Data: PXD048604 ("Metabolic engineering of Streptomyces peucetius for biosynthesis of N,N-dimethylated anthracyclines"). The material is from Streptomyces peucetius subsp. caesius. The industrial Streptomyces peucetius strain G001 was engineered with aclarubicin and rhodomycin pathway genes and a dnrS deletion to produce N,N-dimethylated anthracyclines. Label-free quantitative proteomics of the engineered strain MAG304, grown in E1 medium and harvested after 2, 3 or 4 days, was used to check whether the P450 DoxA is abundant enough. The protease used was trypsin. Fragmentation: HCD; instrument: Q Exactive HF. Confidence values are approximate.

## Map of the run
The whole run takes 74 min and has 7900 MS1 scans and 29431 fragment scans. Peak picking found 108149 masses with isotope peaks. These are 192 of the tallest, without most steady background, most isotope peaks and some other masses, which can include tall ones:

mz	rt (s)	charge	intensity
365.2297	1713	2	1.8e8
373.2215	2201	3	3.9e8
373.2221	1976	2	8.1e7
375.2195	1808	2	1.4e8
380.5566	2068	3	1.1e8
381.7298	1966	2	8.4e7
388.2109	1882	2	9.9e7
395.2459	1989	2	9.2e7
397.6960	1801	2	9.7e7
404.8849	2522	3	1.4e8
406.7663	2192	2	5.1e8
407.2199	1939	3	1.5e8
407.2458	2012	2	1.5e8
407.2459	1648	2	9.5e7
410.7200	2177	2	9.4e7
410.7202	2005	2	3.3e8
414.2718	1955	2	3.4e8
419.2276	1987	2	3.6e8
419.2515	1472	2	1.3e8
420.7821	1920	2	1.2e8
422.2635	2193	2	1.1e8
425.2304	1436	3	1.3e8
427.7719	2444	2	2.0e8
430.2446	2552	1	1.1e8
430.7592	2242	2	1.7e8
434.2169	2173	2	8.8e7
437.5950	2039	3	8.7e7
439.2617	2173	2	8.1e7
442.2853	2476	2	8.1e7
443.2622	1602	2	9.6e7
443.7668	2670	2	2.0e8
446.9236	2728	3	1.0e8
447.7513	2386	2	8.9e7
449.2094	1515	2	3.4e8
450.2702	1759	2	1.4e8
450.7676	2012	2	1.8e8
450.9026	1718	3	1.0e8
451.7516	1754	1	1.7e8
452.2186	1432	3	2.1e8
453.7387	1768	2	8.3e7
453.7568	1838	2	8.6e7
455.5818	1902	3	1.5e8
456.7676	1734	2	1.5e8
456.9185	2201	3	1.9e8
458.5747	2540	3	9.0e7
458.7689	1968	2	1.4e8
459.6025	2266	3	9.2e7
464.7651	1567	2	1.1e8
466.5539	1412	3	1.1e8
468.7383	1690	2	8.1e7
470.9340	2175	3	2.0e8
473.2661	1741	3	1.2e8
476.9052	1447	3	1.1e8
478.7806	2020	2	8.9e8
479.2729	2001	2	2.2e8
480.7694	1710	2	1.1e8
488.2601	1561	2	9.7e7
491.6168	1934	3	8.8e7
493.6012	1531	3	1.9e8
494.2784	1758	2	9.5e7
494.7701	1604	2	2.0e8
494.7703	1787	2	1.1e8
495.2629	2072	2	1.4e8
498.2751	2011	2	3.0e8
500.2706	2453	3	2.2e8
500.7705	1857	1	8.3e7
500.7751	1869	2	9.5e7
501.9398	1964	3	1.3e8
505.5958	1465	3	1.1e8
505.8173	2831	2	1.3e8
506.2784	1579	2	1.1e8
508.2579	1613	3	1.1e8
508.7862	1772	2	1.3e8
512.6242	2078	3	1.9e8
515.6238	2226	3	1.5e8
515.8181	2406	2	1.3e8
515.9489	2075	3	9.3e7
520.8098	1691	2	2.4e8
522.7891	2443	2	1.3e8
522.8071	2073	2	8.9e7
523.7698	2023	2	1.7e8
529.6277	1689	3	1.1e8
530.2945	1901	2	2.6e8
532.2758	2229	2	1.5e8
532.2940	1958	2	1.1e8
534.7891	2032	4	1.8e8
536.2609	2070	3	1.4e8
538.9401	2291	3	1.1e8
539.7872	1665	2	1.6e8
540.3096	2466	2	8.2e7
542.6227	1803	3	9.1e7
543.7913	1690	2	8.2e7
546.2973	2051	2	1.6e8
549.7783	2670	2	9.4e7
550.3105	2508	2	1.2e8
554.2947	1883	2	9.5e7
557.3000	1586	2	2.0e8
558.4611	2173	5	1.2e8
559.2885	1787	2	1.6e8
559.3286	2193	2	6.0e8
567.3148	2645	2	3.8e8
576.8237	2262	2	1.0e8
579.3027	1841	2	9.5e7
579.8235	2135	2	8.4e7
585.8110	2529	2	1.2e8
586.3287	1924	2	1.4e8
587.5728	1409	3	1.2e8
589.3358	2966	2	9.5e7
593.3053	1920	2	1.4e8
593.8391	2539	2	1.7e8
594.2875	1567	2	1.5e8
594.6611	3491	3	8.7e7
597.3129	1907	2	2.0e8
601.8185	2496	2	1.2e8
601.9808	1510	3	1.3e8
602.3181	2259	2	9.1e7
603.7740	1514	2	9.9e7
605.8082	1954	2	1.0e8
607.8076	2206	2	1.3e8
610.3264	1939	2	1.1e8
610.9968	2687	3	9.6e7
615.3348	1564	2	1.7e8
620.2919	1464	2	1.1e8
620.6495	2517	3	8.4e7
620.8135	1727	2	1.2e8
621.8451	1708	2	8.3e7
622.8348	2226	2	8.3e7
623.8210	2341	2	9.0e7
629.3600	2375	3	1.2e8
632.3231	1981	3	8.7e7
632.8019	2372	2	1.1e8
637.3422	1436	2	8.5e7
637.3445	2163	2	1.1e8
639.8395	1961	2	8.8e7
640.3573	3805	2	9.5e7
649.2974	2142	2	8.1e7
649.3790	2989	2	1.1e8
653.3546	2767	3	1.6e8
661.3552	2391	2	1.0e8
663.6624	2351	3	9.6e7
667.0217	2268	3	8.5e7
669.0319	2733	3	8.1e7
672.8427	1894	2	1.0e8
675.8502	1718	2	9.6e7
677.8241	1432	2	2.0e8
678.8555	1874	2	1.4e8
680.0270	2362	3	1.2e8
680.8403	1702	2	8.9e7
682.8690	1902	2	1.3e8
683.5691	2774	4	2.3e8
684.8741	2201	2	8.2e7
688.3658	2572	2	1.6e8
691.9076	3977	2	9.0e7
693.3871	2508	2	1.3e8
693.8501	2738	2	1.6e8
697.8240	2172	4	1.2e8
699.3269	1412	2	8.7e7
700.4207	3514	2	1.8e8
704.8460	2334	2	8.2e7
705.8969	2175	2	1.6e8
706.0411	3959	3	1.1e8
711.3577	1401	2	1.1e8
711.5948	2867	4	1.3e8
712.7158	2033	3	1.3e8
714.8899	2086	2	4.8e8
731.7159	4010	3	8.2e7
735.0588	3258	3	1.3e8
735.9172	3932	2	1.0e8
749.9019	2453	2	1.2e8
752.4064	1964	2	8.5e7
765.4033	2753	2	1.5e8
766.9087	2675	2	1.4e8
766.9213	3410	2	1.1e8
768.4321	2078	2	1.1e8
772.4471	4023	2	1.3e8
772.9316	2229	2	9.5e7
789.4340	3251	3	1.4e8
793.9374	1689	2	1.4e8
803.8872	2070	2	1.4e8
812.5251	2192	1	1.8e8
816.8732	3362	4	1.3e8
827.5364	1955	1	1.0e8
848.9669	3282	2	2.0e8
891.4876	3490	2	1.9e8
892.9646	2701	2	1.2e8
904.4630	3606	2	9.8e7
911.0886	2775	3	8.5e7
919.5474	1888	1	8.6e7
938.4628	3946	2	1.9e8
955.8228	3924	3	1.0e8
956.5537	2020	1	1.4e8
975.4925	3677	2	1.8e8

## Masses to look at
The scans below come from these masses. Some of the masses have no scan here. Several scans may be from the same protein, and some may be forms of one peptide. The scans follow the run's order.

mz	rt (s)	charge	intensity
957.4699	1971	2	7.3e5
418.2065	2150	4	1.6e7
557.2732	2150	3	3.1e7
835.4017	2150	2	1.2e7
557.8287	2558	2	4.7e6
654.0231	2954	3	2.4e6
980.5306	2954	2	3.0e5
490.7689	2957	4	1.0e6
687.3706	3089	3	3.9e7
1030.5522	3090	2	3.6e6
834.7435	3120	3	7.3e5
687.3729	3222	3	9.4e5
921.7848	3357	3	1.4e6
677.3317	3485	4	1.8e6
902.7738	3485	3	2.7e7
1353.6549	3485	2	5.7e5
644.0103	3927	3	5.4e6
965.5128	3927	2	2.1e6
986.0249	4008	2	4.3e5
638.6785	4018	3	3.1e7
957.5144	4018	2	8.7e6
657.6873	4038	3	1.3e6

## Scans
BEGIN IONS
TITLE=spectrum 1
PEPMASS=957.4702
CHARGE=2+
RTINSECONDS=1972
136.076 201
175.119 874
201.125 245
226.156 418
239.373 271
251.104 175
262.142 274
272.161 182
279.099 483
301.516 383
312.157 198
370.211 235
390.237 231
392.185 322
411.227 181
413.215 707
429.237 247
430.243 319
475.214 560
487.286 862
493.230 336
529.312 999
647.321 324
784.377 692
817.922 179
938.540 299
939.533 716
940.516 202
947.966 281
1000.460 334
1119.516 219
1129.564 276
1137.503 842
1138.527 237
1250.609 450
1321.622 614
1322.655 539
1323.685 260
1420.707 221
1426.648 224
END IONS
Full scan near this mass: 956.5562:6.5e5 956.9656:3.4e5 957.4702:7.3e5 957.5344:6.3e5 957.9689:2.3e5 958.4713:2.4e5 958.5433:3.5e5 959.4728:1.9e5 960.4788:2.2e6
Assignments:
136.076	immonium Y
201.125	int. TV
226.156	int. PK
251.104	a(2)
262.142	y(2)
272.161	int. TVA
279.099	b(2)
390.237	y(3)
392.185	b(3)
429.237	int. DITV
475.214	b(4)-H2O
487.286	y(4)
493.230	b(4)
647.321	y(5)
784.377	y(6)
817.922	y(14)++
947.966	prec-H2O++
1000.460	y(8)
1119.516	y(9)-H2O
1129.564	b(10)
1137.503	y(9)
1250.609	y(10)
1321.622	y(11)
1420.707	y(12)
1426.648	b(12)
Suggested sequence: YDITVALHTDHC(cam)PKDK picked at isotope +1 [firm]

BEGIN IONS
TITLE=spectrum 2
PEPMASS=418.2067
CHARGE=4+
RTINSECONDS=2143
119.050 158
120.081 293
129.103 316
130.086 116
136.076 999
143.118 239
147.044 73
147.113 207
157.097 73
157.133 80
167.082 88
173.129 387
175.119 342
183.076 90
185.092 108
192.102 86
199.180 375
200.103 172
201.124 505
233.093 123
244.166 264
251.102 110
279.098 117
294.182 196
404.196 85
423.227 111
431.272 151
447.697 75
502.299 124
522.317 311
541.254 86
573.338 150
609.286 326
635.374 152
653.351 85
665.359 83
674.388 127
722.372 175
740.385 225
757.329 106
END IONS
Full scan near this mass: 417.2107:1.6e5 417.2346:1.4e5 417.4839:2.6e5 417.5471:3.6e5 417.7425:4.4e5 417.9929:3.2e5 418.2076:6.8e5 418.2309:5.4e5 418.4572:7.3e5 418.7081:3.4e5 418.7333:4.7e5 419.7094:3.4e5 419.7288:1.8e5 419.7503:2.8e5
Assignments:
129.103	y(1)-H2O
130.086	y(1)-NH3
136.076	immonium Y
147.113	y(1)
244.166	y(2)
251.102	a(2)
279.098	b(2)
404.196	y(3)
447.697	y(7)++
541.254	y(4)
757.329	y(6)
Suggested sequence: YDITVALHTDHC(cam)PK [firm]

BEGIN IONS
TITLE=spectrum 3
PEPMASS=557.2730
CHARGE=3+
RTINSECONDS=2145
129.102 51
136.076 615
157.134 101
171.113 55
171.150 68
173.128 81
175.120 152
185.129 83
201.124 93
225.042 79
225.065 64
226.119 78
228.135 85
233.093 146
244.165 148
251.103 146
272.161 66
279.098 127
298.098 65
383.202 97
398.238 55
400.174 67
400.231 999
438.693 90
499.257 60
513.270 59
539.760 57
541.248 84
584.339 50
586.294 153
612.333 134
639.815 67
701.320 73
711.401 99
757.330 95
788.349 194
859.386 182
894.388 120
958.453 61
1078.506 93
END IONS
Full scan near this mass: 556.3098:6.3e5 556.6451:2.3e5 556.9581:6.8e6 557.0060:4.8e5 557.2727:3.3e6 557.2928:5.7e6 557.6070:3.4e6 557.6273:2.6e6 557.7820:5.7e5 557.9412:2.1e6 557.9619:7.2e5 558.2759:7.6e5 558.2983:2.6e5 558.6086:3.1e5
Same neutral mass as scan 2, in a different charge state and at about the same time. Shared peaks include scan 2's b(2), y(2), y(4) and y(6).
Assignments:
129.102	y(1)-H2O
136.076	immonium Y
244.165	y(2)
251.103	a(2)
272.161	int. TVA
279.098	b(2)
438.693	y(7)-H2O++
539.760	y(9)++
541.248	y(4)
639.815	y(11)++
757.330	y(6)
894.388	y(7)
1078.506	y(9)
Suggested sequence: YDITVALHTDHC(cam)PK [firm]
Another precursor seems to contribute: LAEAGAVVVASDADPQR, 3+, precursor 556.96. Ions: y(1) 175.120, b(2) 185.129, y(3) 400.231, b(6) 513.270, y(5) 586.294, b(7) 612.333, y(6) 701.320, b(8) 711.401, y(7) 788.349, y(8) 859.386, y(9) 958.453

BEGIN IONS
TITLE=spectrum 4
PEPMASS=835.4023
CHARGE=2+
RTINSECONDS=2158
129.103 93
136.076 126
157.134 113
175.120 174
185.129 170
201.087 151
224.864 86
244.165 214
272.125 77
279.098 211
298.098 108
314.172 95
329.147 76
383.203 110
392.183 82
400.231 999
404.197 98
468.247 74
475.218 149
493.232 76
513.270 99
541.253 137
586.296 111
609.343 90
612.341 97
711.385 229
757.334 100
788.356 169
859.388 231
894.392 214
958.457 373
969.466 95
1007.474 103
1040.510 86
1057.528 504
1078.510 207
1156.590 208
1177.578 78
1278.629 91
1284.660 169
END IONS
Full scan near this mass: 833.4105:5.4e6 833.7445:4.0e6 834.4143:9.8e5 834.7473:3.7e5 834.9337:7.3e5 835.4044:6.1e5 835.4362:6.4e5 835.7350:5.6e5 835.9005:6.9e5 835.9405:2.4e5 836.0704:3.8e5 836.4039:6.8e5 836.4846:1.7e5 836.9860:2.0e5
The same neutral mass as scan 3, at another charge and at about the same time. Recurring here: scan 3's b(2), y(2), y(4), y(6), y(7) and y(9).
Assignments:
129.103	y(1)-H2O
136.076	immonium Y
244.165	y(2)
279.098	b(2)
392.183	b(3)
404.197	y(3)
475.218	b(4)-H2O
493.232	b(4)
541.253	y(4)
757.334	y(6)
894.392	y(7)
1007.474	y(8)
1078.510	y(9)
1177.578	y(10)
1278.629	y(11)
Suggested sequence: YDITVALHTDHC(cam)PK [firm]
Another precursor seems to contribute: LAEAGAVVVASDADPQR, 2+, precursor 834.93. Ions: y(1) 175.120, b(2) 185.129, b(3) 314.172, y(3) 400.231, b(6) 513.270, y(5) 586.296, y(7) 788.356, y(8) 859.388, y(9) 958.457, y(10) 1057.528, y(11) 1156.590, y(13) 1284.660

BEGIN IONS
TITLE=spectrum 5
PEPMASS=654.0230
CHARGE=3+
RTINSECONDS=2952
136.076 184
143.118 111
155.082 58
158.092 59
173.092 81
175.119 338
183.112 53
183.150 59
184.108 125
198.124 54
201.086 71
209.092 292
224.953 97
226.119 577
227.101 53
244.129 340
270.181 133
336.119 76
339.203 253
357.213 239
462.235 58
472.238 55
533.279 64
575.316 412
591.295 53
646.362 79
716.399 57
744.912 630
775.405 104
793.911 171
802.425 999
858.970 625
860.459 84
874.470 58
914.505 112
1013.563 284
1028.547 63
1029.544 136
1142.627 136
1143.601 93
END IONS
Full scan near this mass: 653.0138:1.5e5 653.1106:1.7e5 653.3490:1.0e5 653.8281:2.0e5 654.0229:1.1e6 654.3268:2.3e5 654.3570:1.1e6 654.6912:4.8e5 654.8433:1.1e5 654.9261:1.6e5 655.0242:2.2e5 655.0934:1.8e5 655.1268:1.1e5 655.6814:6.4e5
Assignments:
136.076	immonium Y
158.092	y(1)-NH3
173.092	int. AE-CO
175.119	y(1)
201.086	int. AE
226.119	b(2)-H2O
227.101	b(2)-NH3
244.129	b(2)
336.119	int. DGY
339.203	b(3)-H2O
357.213	b(3)
462.235	y(4)
472.238	b(4)
575.316	y(5)
716.399	y(12)++
744.912	y(13)++
793.911	y(14)-NH3++
802.425	y(14)++
858.970	y(15)++
914.505	y(16)-NH3++
1013.563	y(9)
Suggested sequence: DKLDGYVRPLLDISAER [firm]

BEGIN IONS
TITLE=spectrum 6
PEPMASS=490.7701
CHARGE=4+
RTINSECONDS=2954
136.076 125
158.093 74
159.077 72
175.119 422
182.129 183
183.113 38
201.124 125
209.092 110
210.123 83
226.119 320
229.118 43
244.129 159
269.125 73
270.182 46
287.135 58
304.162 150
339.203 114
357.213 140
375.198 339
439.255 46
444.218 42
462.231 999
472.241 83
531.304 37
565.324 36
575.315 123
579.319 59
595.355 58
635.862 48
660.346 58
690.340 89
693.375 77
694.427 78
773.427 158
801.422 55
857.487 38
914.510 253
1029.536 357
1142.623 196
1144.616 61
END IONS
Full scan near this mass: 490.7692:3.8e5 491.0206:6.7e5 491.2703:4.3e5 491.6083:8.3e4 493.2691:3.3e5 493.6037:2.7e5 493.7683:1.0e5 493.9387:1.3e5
Same neutral mass as scan 5, at another charge and at about the same time. The peaks in common include scan 5's b(2), b(3), b(4), y(1), y(4) and y(5).
Assignments:
136.076	immonium Y
158.093	y(1)-NH3
159.077	int. SA
175.119	y(1)
183.113	int. IS-H2O
201.124	int. IS
226.119	b(2)-H2O
229.118	int. LD
244.129	b(2)
287.135	y(2)-NH3
304.162	y(2)
339.203	b(3)-H2O
357.213	b(3)
375.198	y(3)
439.255	int. PLLD
444.218	y(4)-H2O
462.231	y(4)
472.241	b(4)
575.315	y(5)
579.319	b(10)++
635.862	b(11)++
690.340	y(6)
693.375	b(12)++
914.510	y(16)-NH3++
Suggested sequence: DKLDGYVRPLLDISAER [firm]

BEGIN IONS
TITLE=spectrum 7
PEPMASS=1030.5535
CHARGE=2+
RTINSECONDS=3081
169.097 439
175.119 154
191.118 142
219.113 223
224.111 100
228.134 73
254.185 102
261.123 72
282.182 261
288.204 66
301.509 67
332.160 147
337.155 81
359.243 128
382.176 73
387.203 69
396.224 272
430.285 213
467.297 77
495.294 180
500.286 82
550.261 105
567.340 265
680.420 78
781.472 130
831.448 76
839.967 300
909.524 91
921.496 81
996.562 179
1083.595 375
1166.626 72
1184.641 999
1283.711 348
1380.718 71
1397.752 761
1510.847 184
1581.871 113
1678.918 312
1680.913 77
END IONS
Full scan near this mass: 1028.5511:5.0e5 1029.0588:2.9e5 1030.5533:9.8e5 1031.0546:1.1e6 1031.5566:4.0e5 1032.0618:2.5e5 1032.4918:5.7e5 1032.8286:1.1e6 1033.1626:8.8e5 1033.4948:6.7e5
Assignments:
169.097	int. PA
175.119	y(1)
191.118	a(2)
219.113	b(2)
228.134	int. IN
261.123	int. YP
282.182	int. PAI
288.204	y(2)
332.160	int. AYP
359.243	y(3)
382.176	b(3)
396.224	int. PAIN
430.285	y(4)
495.294	int. PAINV
550.261	b(5)
567.340	y(5)
680.420	y(6)
781.472	y(7)
831.448	y(16)-NH3++
839.967	y(16)++
909.524	y(8)
921.496	y(17)++
996.562	y(9)
1083.595	y(10)
1166.626	y(11)-H2O
1184.641	y(11)
1283.711	y(12)
1380.718	y(13)-NH3
1397.752	y(13)
1510.847	y(14)
1581.871	y(15)
1678.918	y(16)
Suggested sequence: FAYPAINVTSSQTLHAALR [firm]

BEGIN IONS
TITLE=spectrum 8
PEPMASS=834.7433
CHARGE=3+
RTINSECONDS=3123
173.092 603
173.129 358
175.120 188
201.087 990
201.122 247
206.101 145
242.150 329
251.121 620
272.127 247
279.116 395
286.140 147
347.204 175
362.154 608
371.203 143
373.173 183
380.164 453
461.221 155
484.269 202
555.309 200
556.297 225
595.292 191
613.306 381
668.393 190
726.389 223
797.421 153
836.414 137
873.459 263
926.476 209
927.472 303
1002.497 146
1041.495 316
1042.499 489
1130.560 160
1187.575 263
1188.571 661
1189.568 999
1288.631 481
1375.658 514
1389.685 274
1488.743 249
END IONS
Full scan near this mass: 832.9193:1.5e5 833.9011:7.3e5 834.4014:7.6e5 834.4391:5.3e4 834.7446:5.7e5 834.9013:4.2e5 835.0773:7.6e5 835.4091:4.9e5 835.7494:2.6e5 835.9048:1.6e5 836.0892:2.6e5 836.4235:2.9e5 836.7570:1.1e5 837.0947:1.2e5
Assignments:
173.092	a(2)
201.087	b(2)
272.127	b(3)
286.140	int. DGI
371.203	y(3)
373.173	int. SDGI
595.292	y(6)-H2O
613.306	y(6)
726.389	y(7)
873.459	y(8)
1002.497	y(9)
1130.560	y(11)
1187.575	y(12)
1288.631	y(13)
1375.658	y(14)
1488.743	y(15)
Suggested sequence: AEAESDGIIQISTGGAEFLGGQHSK [firm]

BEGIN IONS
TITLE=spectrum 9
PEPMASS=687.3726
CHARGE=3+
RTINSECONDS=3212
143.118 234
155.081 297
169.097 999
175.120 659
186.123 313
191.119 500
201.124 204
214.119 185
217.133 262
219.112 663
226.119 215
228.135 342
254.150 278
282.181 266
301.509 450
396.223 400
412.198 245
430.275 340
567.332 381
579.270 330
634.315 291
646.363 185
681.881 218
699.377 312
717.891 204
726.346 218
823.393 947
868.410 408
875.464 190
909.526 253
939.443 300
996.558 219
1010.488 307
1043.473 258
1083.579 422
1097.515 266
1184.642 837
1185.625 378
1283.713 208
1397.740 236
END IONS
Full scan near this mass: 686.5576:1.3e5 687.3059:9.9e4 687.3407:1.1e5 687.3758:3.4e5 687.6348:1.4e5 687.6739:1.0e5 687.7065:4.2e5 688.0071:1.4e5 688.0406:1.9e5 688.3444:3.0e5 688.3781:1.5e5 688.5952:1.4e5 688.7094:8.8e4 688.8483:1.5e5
The same neutral mass as scan 7, at another charge, but 2 min later. The peaks in common include that scan's y(4), y(5), y(8), y(9), y(10), y(11), y(12) and y(13).
Assignments:
175.120	y(1)
191.119	a(2)
219.112	b(2)
282.181	int. PAI
396.223	int. PAIN
430.275	y(4)
567.332	y(5)
699.377	y(13)++
909.526	y(8)
996.558	y(9)
1083.579	y(10)
1184.642	y(11)
1283.713	y(12)
1397.740	y(13)
Suggested sequence: FAYPAINVTSSQTLHAALR [firm]

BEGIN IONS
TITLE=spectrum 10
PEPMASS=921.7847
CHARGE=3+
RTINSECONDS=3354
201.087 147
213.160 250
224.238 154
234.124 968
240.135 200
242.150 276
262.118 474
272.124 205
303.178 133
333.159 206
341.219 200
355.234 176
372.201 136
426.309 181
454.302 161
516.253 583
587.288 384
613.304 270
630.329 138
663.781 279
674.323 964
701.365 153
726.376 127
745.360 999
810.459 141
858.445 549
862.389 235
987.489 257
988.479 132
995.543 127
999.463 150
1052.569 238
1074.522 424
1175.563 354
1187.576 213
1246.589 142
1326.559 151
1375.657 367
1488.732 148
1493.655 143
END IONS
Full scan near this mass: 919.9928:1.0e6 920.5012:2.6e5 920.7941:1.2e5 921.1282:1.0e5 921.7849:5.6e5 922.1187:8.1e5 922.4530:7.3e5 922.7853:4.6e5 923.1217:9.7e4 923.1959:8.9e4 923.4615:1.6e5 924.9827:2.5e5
Assignments:
234.124	a(2)
262.118	b(2)
272.124	int. AEA
333.159	b(3)
355.234	int. IIQ
613.304	y(6)
1187.576	y(12)
1375.657	y(14)
1488.732	y(15)
Suggested sequence: (cam)-GFAEAESDGIIQISTGGAEFLGGQHSK [speculative]

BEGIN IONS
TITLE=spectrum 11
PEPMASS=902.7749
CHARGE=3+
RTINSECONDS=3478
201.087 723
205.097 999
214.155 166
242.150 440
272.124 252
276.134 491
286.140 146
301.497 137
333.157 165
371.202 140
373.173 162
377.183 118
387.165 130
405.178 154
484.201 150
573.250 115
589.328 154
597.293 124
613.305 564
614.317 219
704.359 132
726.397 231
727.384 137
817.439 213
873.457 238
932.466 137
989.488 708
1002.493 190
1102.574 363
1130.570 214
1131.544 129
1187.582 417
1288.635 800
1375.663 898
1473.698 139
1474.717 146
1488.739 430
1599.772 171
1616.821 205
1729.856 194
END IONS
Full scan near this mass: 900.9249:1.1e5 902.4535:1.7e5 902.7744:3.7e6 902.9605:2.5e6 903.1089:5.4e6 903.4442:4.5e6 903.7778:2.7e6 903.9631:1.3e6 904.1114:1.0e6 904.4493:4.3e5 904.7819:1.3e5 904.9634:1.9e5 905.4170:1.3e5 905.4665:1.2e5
Against scan 8, the neutral mass is about 204.09 Da heavier. Shared peaks include that scan's y(7), y(8), y(9), y(11), y(12), y(13), y(14) and y(15). Moved by the same mass: scan 8's b(2) to 405.178 (b(4) here).
Assignments:
201.087	int. AE
205.097	b(2)
214.155	int. IQ-CO
242.150	int. IQ
272.124	int. AEA
276.134	b(3)
286.140	int. DGI
371.202	y(3)
373.173	int. SDGI
377.183	a(4)
387.165	b(4)-H2O
405.178	b(4)
613.305	y(6)
726.397	y(7)
873.457	y(8)
1002.493	y(9)
1130.570	y(11)
1187.582	y(12)
1288.635	y(13)
1375.663	y(14)
1488.739	y(15)
1599.772	y(16)-NH3
1616.821	y(16)
1729.856	y(17)
Suggested sequence: GFAEAESDGIIQISTGGAEFLGGQHSK [firm]
Another precursor seems to contribute: ALFGQGELGDLDEATLR, 2+, precursor 902.96. Ions: y(5) 589.328, y(6) 704.359, y(7) 817.439, y(8) 932.466, y(9) 989.488, y(10) 1102.574

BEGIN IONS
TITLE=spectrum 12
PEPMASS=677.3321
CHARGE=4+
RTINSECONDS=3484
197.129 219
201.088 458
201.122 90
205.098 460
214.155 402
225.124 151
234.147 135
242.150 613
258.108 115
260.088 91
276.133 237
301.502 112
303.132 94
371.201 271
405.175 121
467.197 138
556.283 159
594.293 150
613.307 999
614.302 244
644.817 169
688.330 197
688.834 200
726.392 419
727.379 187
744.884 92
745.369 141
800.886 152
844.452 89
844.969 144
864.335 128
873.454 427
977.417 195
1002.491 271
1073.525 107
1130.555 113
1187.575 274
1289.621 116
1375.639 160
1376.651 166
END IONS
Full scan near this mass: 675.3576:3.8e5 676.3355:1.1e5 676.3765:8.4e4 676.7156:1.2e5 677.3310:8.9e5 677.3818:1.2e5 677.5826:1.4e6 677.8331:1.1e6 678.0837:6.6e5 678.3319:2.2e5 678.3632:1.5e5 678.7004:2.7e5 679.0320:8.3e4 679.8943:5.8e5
The same neutral mass as scan 11, at another charge and at about the same time. The peaks in common include that scan's y(3), y(6), y(7), y(8), y(9), y(11), y(12) and y(14).
Assignments:
201.088	int. AE
201.122	int. IS
205.098	b(2)
214.155	int. IQ-CO
234.147	y(2)
242.150	int. IQ
258.108	int. GAE
260.088	int. SDG
276.133	b(3)
303.132	int. STGG
371.201	y(3)
405.175	b(4)
556.283	y(5)
594.293	y(12)++
613.307	y(6)
644.817	y(13)++
688.330	y(14)++
688.834	y(14)++ isotope
726.392	y(7)
864.335	b(9)
873.454	y(8)
977.417	b(10)
1002.491	y(9)
1073.525	y(10)
1130.555	y(11)
1187.575	y(12)
1375.639	y(14)
1376.651	y(14) isotope
Suggested sequence: GFAEAESDGIIQISTGGAEFLGGQHSK [firm]

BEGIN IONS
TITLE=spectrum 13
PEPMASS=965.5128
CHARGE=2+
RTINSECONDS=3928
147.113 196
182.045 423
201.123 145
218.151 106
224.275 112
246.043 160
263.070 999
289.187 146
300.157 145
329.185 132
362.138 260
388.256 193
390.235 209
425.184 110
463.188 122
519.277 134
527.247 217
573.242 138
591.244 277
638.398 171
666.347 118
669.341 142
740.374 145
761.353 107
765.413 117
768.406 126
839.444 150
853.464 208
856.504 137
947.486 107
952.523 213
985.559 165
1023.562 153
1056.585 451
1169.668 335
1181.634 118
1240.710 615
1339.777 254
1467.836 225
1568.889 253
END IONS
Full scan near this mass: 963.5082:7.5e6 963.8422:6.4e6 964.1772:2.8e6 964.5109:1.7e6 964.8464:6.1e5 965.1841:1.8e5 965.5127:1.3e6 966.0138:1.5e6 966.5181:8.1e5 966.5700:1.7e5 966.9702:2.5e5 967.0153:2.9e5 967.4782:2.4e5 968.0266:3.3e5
Assignments:
147.113	y(1)
201.123	y(2)-NH3
218.151	y(2)
263.070	b(2)
289.187	y(3)
329.185	int. VTGA
362.138	b(3)
388.256	y(4)
463.188	b(4)
527.247	b(6)-CH4SO
591.244	b(6)
638.398	y(6)
761.353	b(8)
856.504	y(8)
985.559	y(9)
1056.585	y(10)
1169.668	y(11)
1240.710	y(12)
1339.777	y(13)
1467.836	y(15)
1568.889	y(16)
Suggested sequence: DM(ox)VTGAVALAEFAHIVAAK [firm]

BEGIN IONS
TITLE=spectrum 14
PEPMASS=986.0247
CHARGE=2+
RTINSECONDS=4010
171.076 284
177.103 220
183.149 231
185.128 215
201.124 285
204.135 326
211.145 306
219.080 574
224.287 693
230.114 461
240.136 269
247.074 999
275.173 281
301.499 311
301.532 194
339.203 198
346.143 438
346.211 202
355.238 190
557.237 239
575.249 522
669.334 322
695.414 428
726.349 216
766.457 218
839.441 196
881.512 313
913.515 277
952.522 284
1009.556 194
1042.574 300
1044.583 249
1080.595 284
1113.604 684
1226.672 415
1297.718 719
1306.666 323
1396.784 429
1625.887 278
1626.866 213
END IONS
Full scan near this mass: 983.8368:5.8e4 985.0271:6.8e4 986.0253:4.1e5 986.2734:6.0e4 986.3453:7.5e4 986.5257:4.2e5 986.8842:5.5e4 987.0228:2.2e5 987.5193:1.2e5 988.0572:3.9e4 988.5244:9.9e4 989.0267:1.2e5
Assignments: no assignments
Suggested sequence: unidentified

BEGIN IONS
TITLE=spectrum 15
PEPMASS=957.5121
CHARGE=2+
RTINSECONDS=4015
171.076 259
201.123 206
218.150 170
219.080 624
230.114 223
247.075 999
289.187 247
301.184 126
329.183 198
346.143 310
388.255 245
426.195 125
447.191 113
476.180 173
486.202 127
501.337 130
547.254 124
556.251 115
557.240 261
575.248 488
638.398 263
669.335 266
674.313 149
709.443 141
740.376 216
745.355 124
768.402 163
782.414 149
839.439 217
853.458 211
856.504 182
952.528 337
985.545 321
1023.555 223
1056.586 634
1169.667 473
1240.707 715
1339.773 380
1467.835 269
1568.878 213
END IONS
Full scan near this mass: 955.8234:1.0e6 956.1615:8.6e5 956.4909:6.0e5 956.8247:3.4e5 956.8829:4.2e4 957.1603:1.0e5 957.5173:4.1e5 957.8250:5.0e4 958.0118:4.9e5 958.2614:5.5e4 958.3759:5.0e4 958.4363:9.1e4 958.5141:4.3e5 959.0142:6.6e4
Relative to scan 13, the neutral mass is about 16.00 Da lighter. The peaks in common include that scan's y(8), y(9), y(10), y(11), y(12), y(13), y(15) and y(16). Shifted by that mass: scan 13's b(2) to 247.075, b(3) to 346.143, b(4) to 447.191, b(6) to 575.248, b(8) to 745.355.
Assignments:
201.123	y(2)-NH3
218.150	y(2)
219.080	a(2)
230.114	int. TGA
247.075	b(2)
289.187	y(3)
329.183	int. VTGA
346.143	b(3)
388.255	y(4)
447.191	b(4)
486.202	b(5)-H2O
501.337	y(5)
547.254	a(6)
557.240	b(6)-H2O
575.248	b(6)
638.398	y(6)
674.313	b(7)
745.355	b(8)
856.504	y(8)
985.545	y(9)
1056.586	y(10)
1169.667	y(11)
1240.707	y(12)
1339.773	y(13)
1467.835	y(15)
1568.878	y(16)
Suggested sequence: DMVTGAVALAEFAHIVAAK [firm]

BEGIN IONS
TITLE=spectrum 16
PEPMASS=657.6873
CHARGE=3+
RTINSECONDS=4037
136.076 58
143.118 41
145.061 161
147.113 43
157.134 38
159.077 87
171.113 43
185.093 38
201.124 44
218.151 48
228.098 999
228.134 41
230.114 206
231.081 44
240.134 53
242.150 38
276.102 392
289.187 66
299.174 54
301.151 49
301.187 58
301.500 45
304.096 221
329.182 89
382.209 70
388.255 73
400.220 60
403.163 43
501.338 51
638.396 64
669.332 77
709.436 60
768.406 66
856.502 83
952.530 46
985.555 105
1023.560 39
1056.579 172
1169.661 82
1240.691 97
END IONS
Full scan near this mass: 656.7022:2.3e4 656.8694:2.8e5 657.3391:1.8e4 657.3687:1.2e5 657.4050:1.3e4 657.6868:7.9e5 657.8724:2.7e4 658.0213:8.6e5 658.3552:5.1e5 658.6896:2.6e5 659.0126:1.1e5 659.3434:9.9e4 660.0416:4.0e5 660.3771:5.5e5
Against scan 15, the neutral mass is about 57.03 Da heavier. Shared peaks include that scan's y(4), y(5), y(6), y(8), y(9), y(10), y(11) and y(12). Shifted by that mass: scan 15's b(2) to 304.096.
Assignments:
143.118	int. AV-CO
145.061	a(1)
147.113	y(1)
159.077	int. TG
171.113	int. AV
201.124	y(2)-NH3
218.151	y(2)
228.134	int. GAV
230.114	int. TGA
242.150	int. AVA
276.102	a(2)
289.187	y(3)
304.096	b(2)
329.182	int. VTGA
388.255	y(4)
403.163	b(3)
501.338	y(5)
638.396	y(6)
709.436	y(7)
856.502	y(8)
985.555	y(9)
1056.579	y(10)
1169.661	y(11)
1240.691	y(12)
Suggested sequence: (cam)-DMVTGAVALAEFAHIVAAK [fair]

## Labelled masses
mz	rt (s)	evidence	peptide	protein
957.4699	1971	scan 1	YDITVALHTDHC(cam)PKDK picked at isotope +1	fbaA
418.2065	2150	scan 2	YDITVALHTDHC(cam)PK	fbaA
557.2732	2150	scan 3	YDITVALHTDHC(cam)PK	fbaA
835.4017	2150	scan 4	YDITVALHTDHC(cam)PK	fbaA
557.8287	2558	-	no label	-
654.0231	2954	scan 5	DKLDGYVRPLLDISAER	fbaA
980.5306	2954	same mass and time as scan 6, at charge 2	DKLDGYVRPLLDISAER	fbaA
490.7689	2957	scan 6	DKLDGYVRPLLDISAER	fbaA
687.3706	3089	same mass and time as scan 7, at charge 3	FAYPAINVTSSQTLHAALR	fbaA
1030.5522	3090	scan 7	FAYPAINVTSSQTLHAALR	fbaA
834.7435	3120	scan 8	AEAESDGIIQISTGGAEFLGGQHSK	fbaA
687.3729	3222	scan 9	FAYPAINVTSSQTLHAALR	fbaA
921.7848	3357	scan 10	(cam)-GFAEAESDGIIQISTGGAEFLGGQHSK (only a guess)	fbaA, if the peptide is right
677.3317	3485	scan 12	GFAEAESDGIIQISTGGAEFLGGQHSK	fbaA
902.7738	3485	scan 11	GFAEAESDGIIQISTGGAEFLGGQHSK	fbaA
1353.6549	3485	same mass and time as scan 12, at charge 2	GFAEAESDGIIQISTGGAEFLGGQHSK	fbaA
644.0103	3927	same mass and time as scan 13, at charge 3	DM(ox)VTGAVALAEFAHIVAAK	fbaA
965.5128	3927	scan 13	DM(ox)VTGAVALAEFAHIVAAK	fbaA
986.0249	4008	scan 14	no label	-
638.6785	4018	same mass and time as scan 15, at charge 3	DMVTGAVALAEFAHIVAAK	fbaA
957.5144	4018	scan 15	DMVTGAVALAEFAHIVAAK	fbaA
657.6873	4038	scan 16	(cam)-DMVTGAVALAEFAHIVAAK (uncertain)	fbaA, if the peptide is right

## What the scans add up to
- Scans 1, 2, 3, 4, 5, 6, 7, 8, 9, 11, 12, 13 and 15: 7 peptides of Fructose-bisphosphate aldolase (fbaA, A0ABY6I8X1). These scans cover residues 21-116 of its 340 residues. Scans 10 and 16 may belong here too.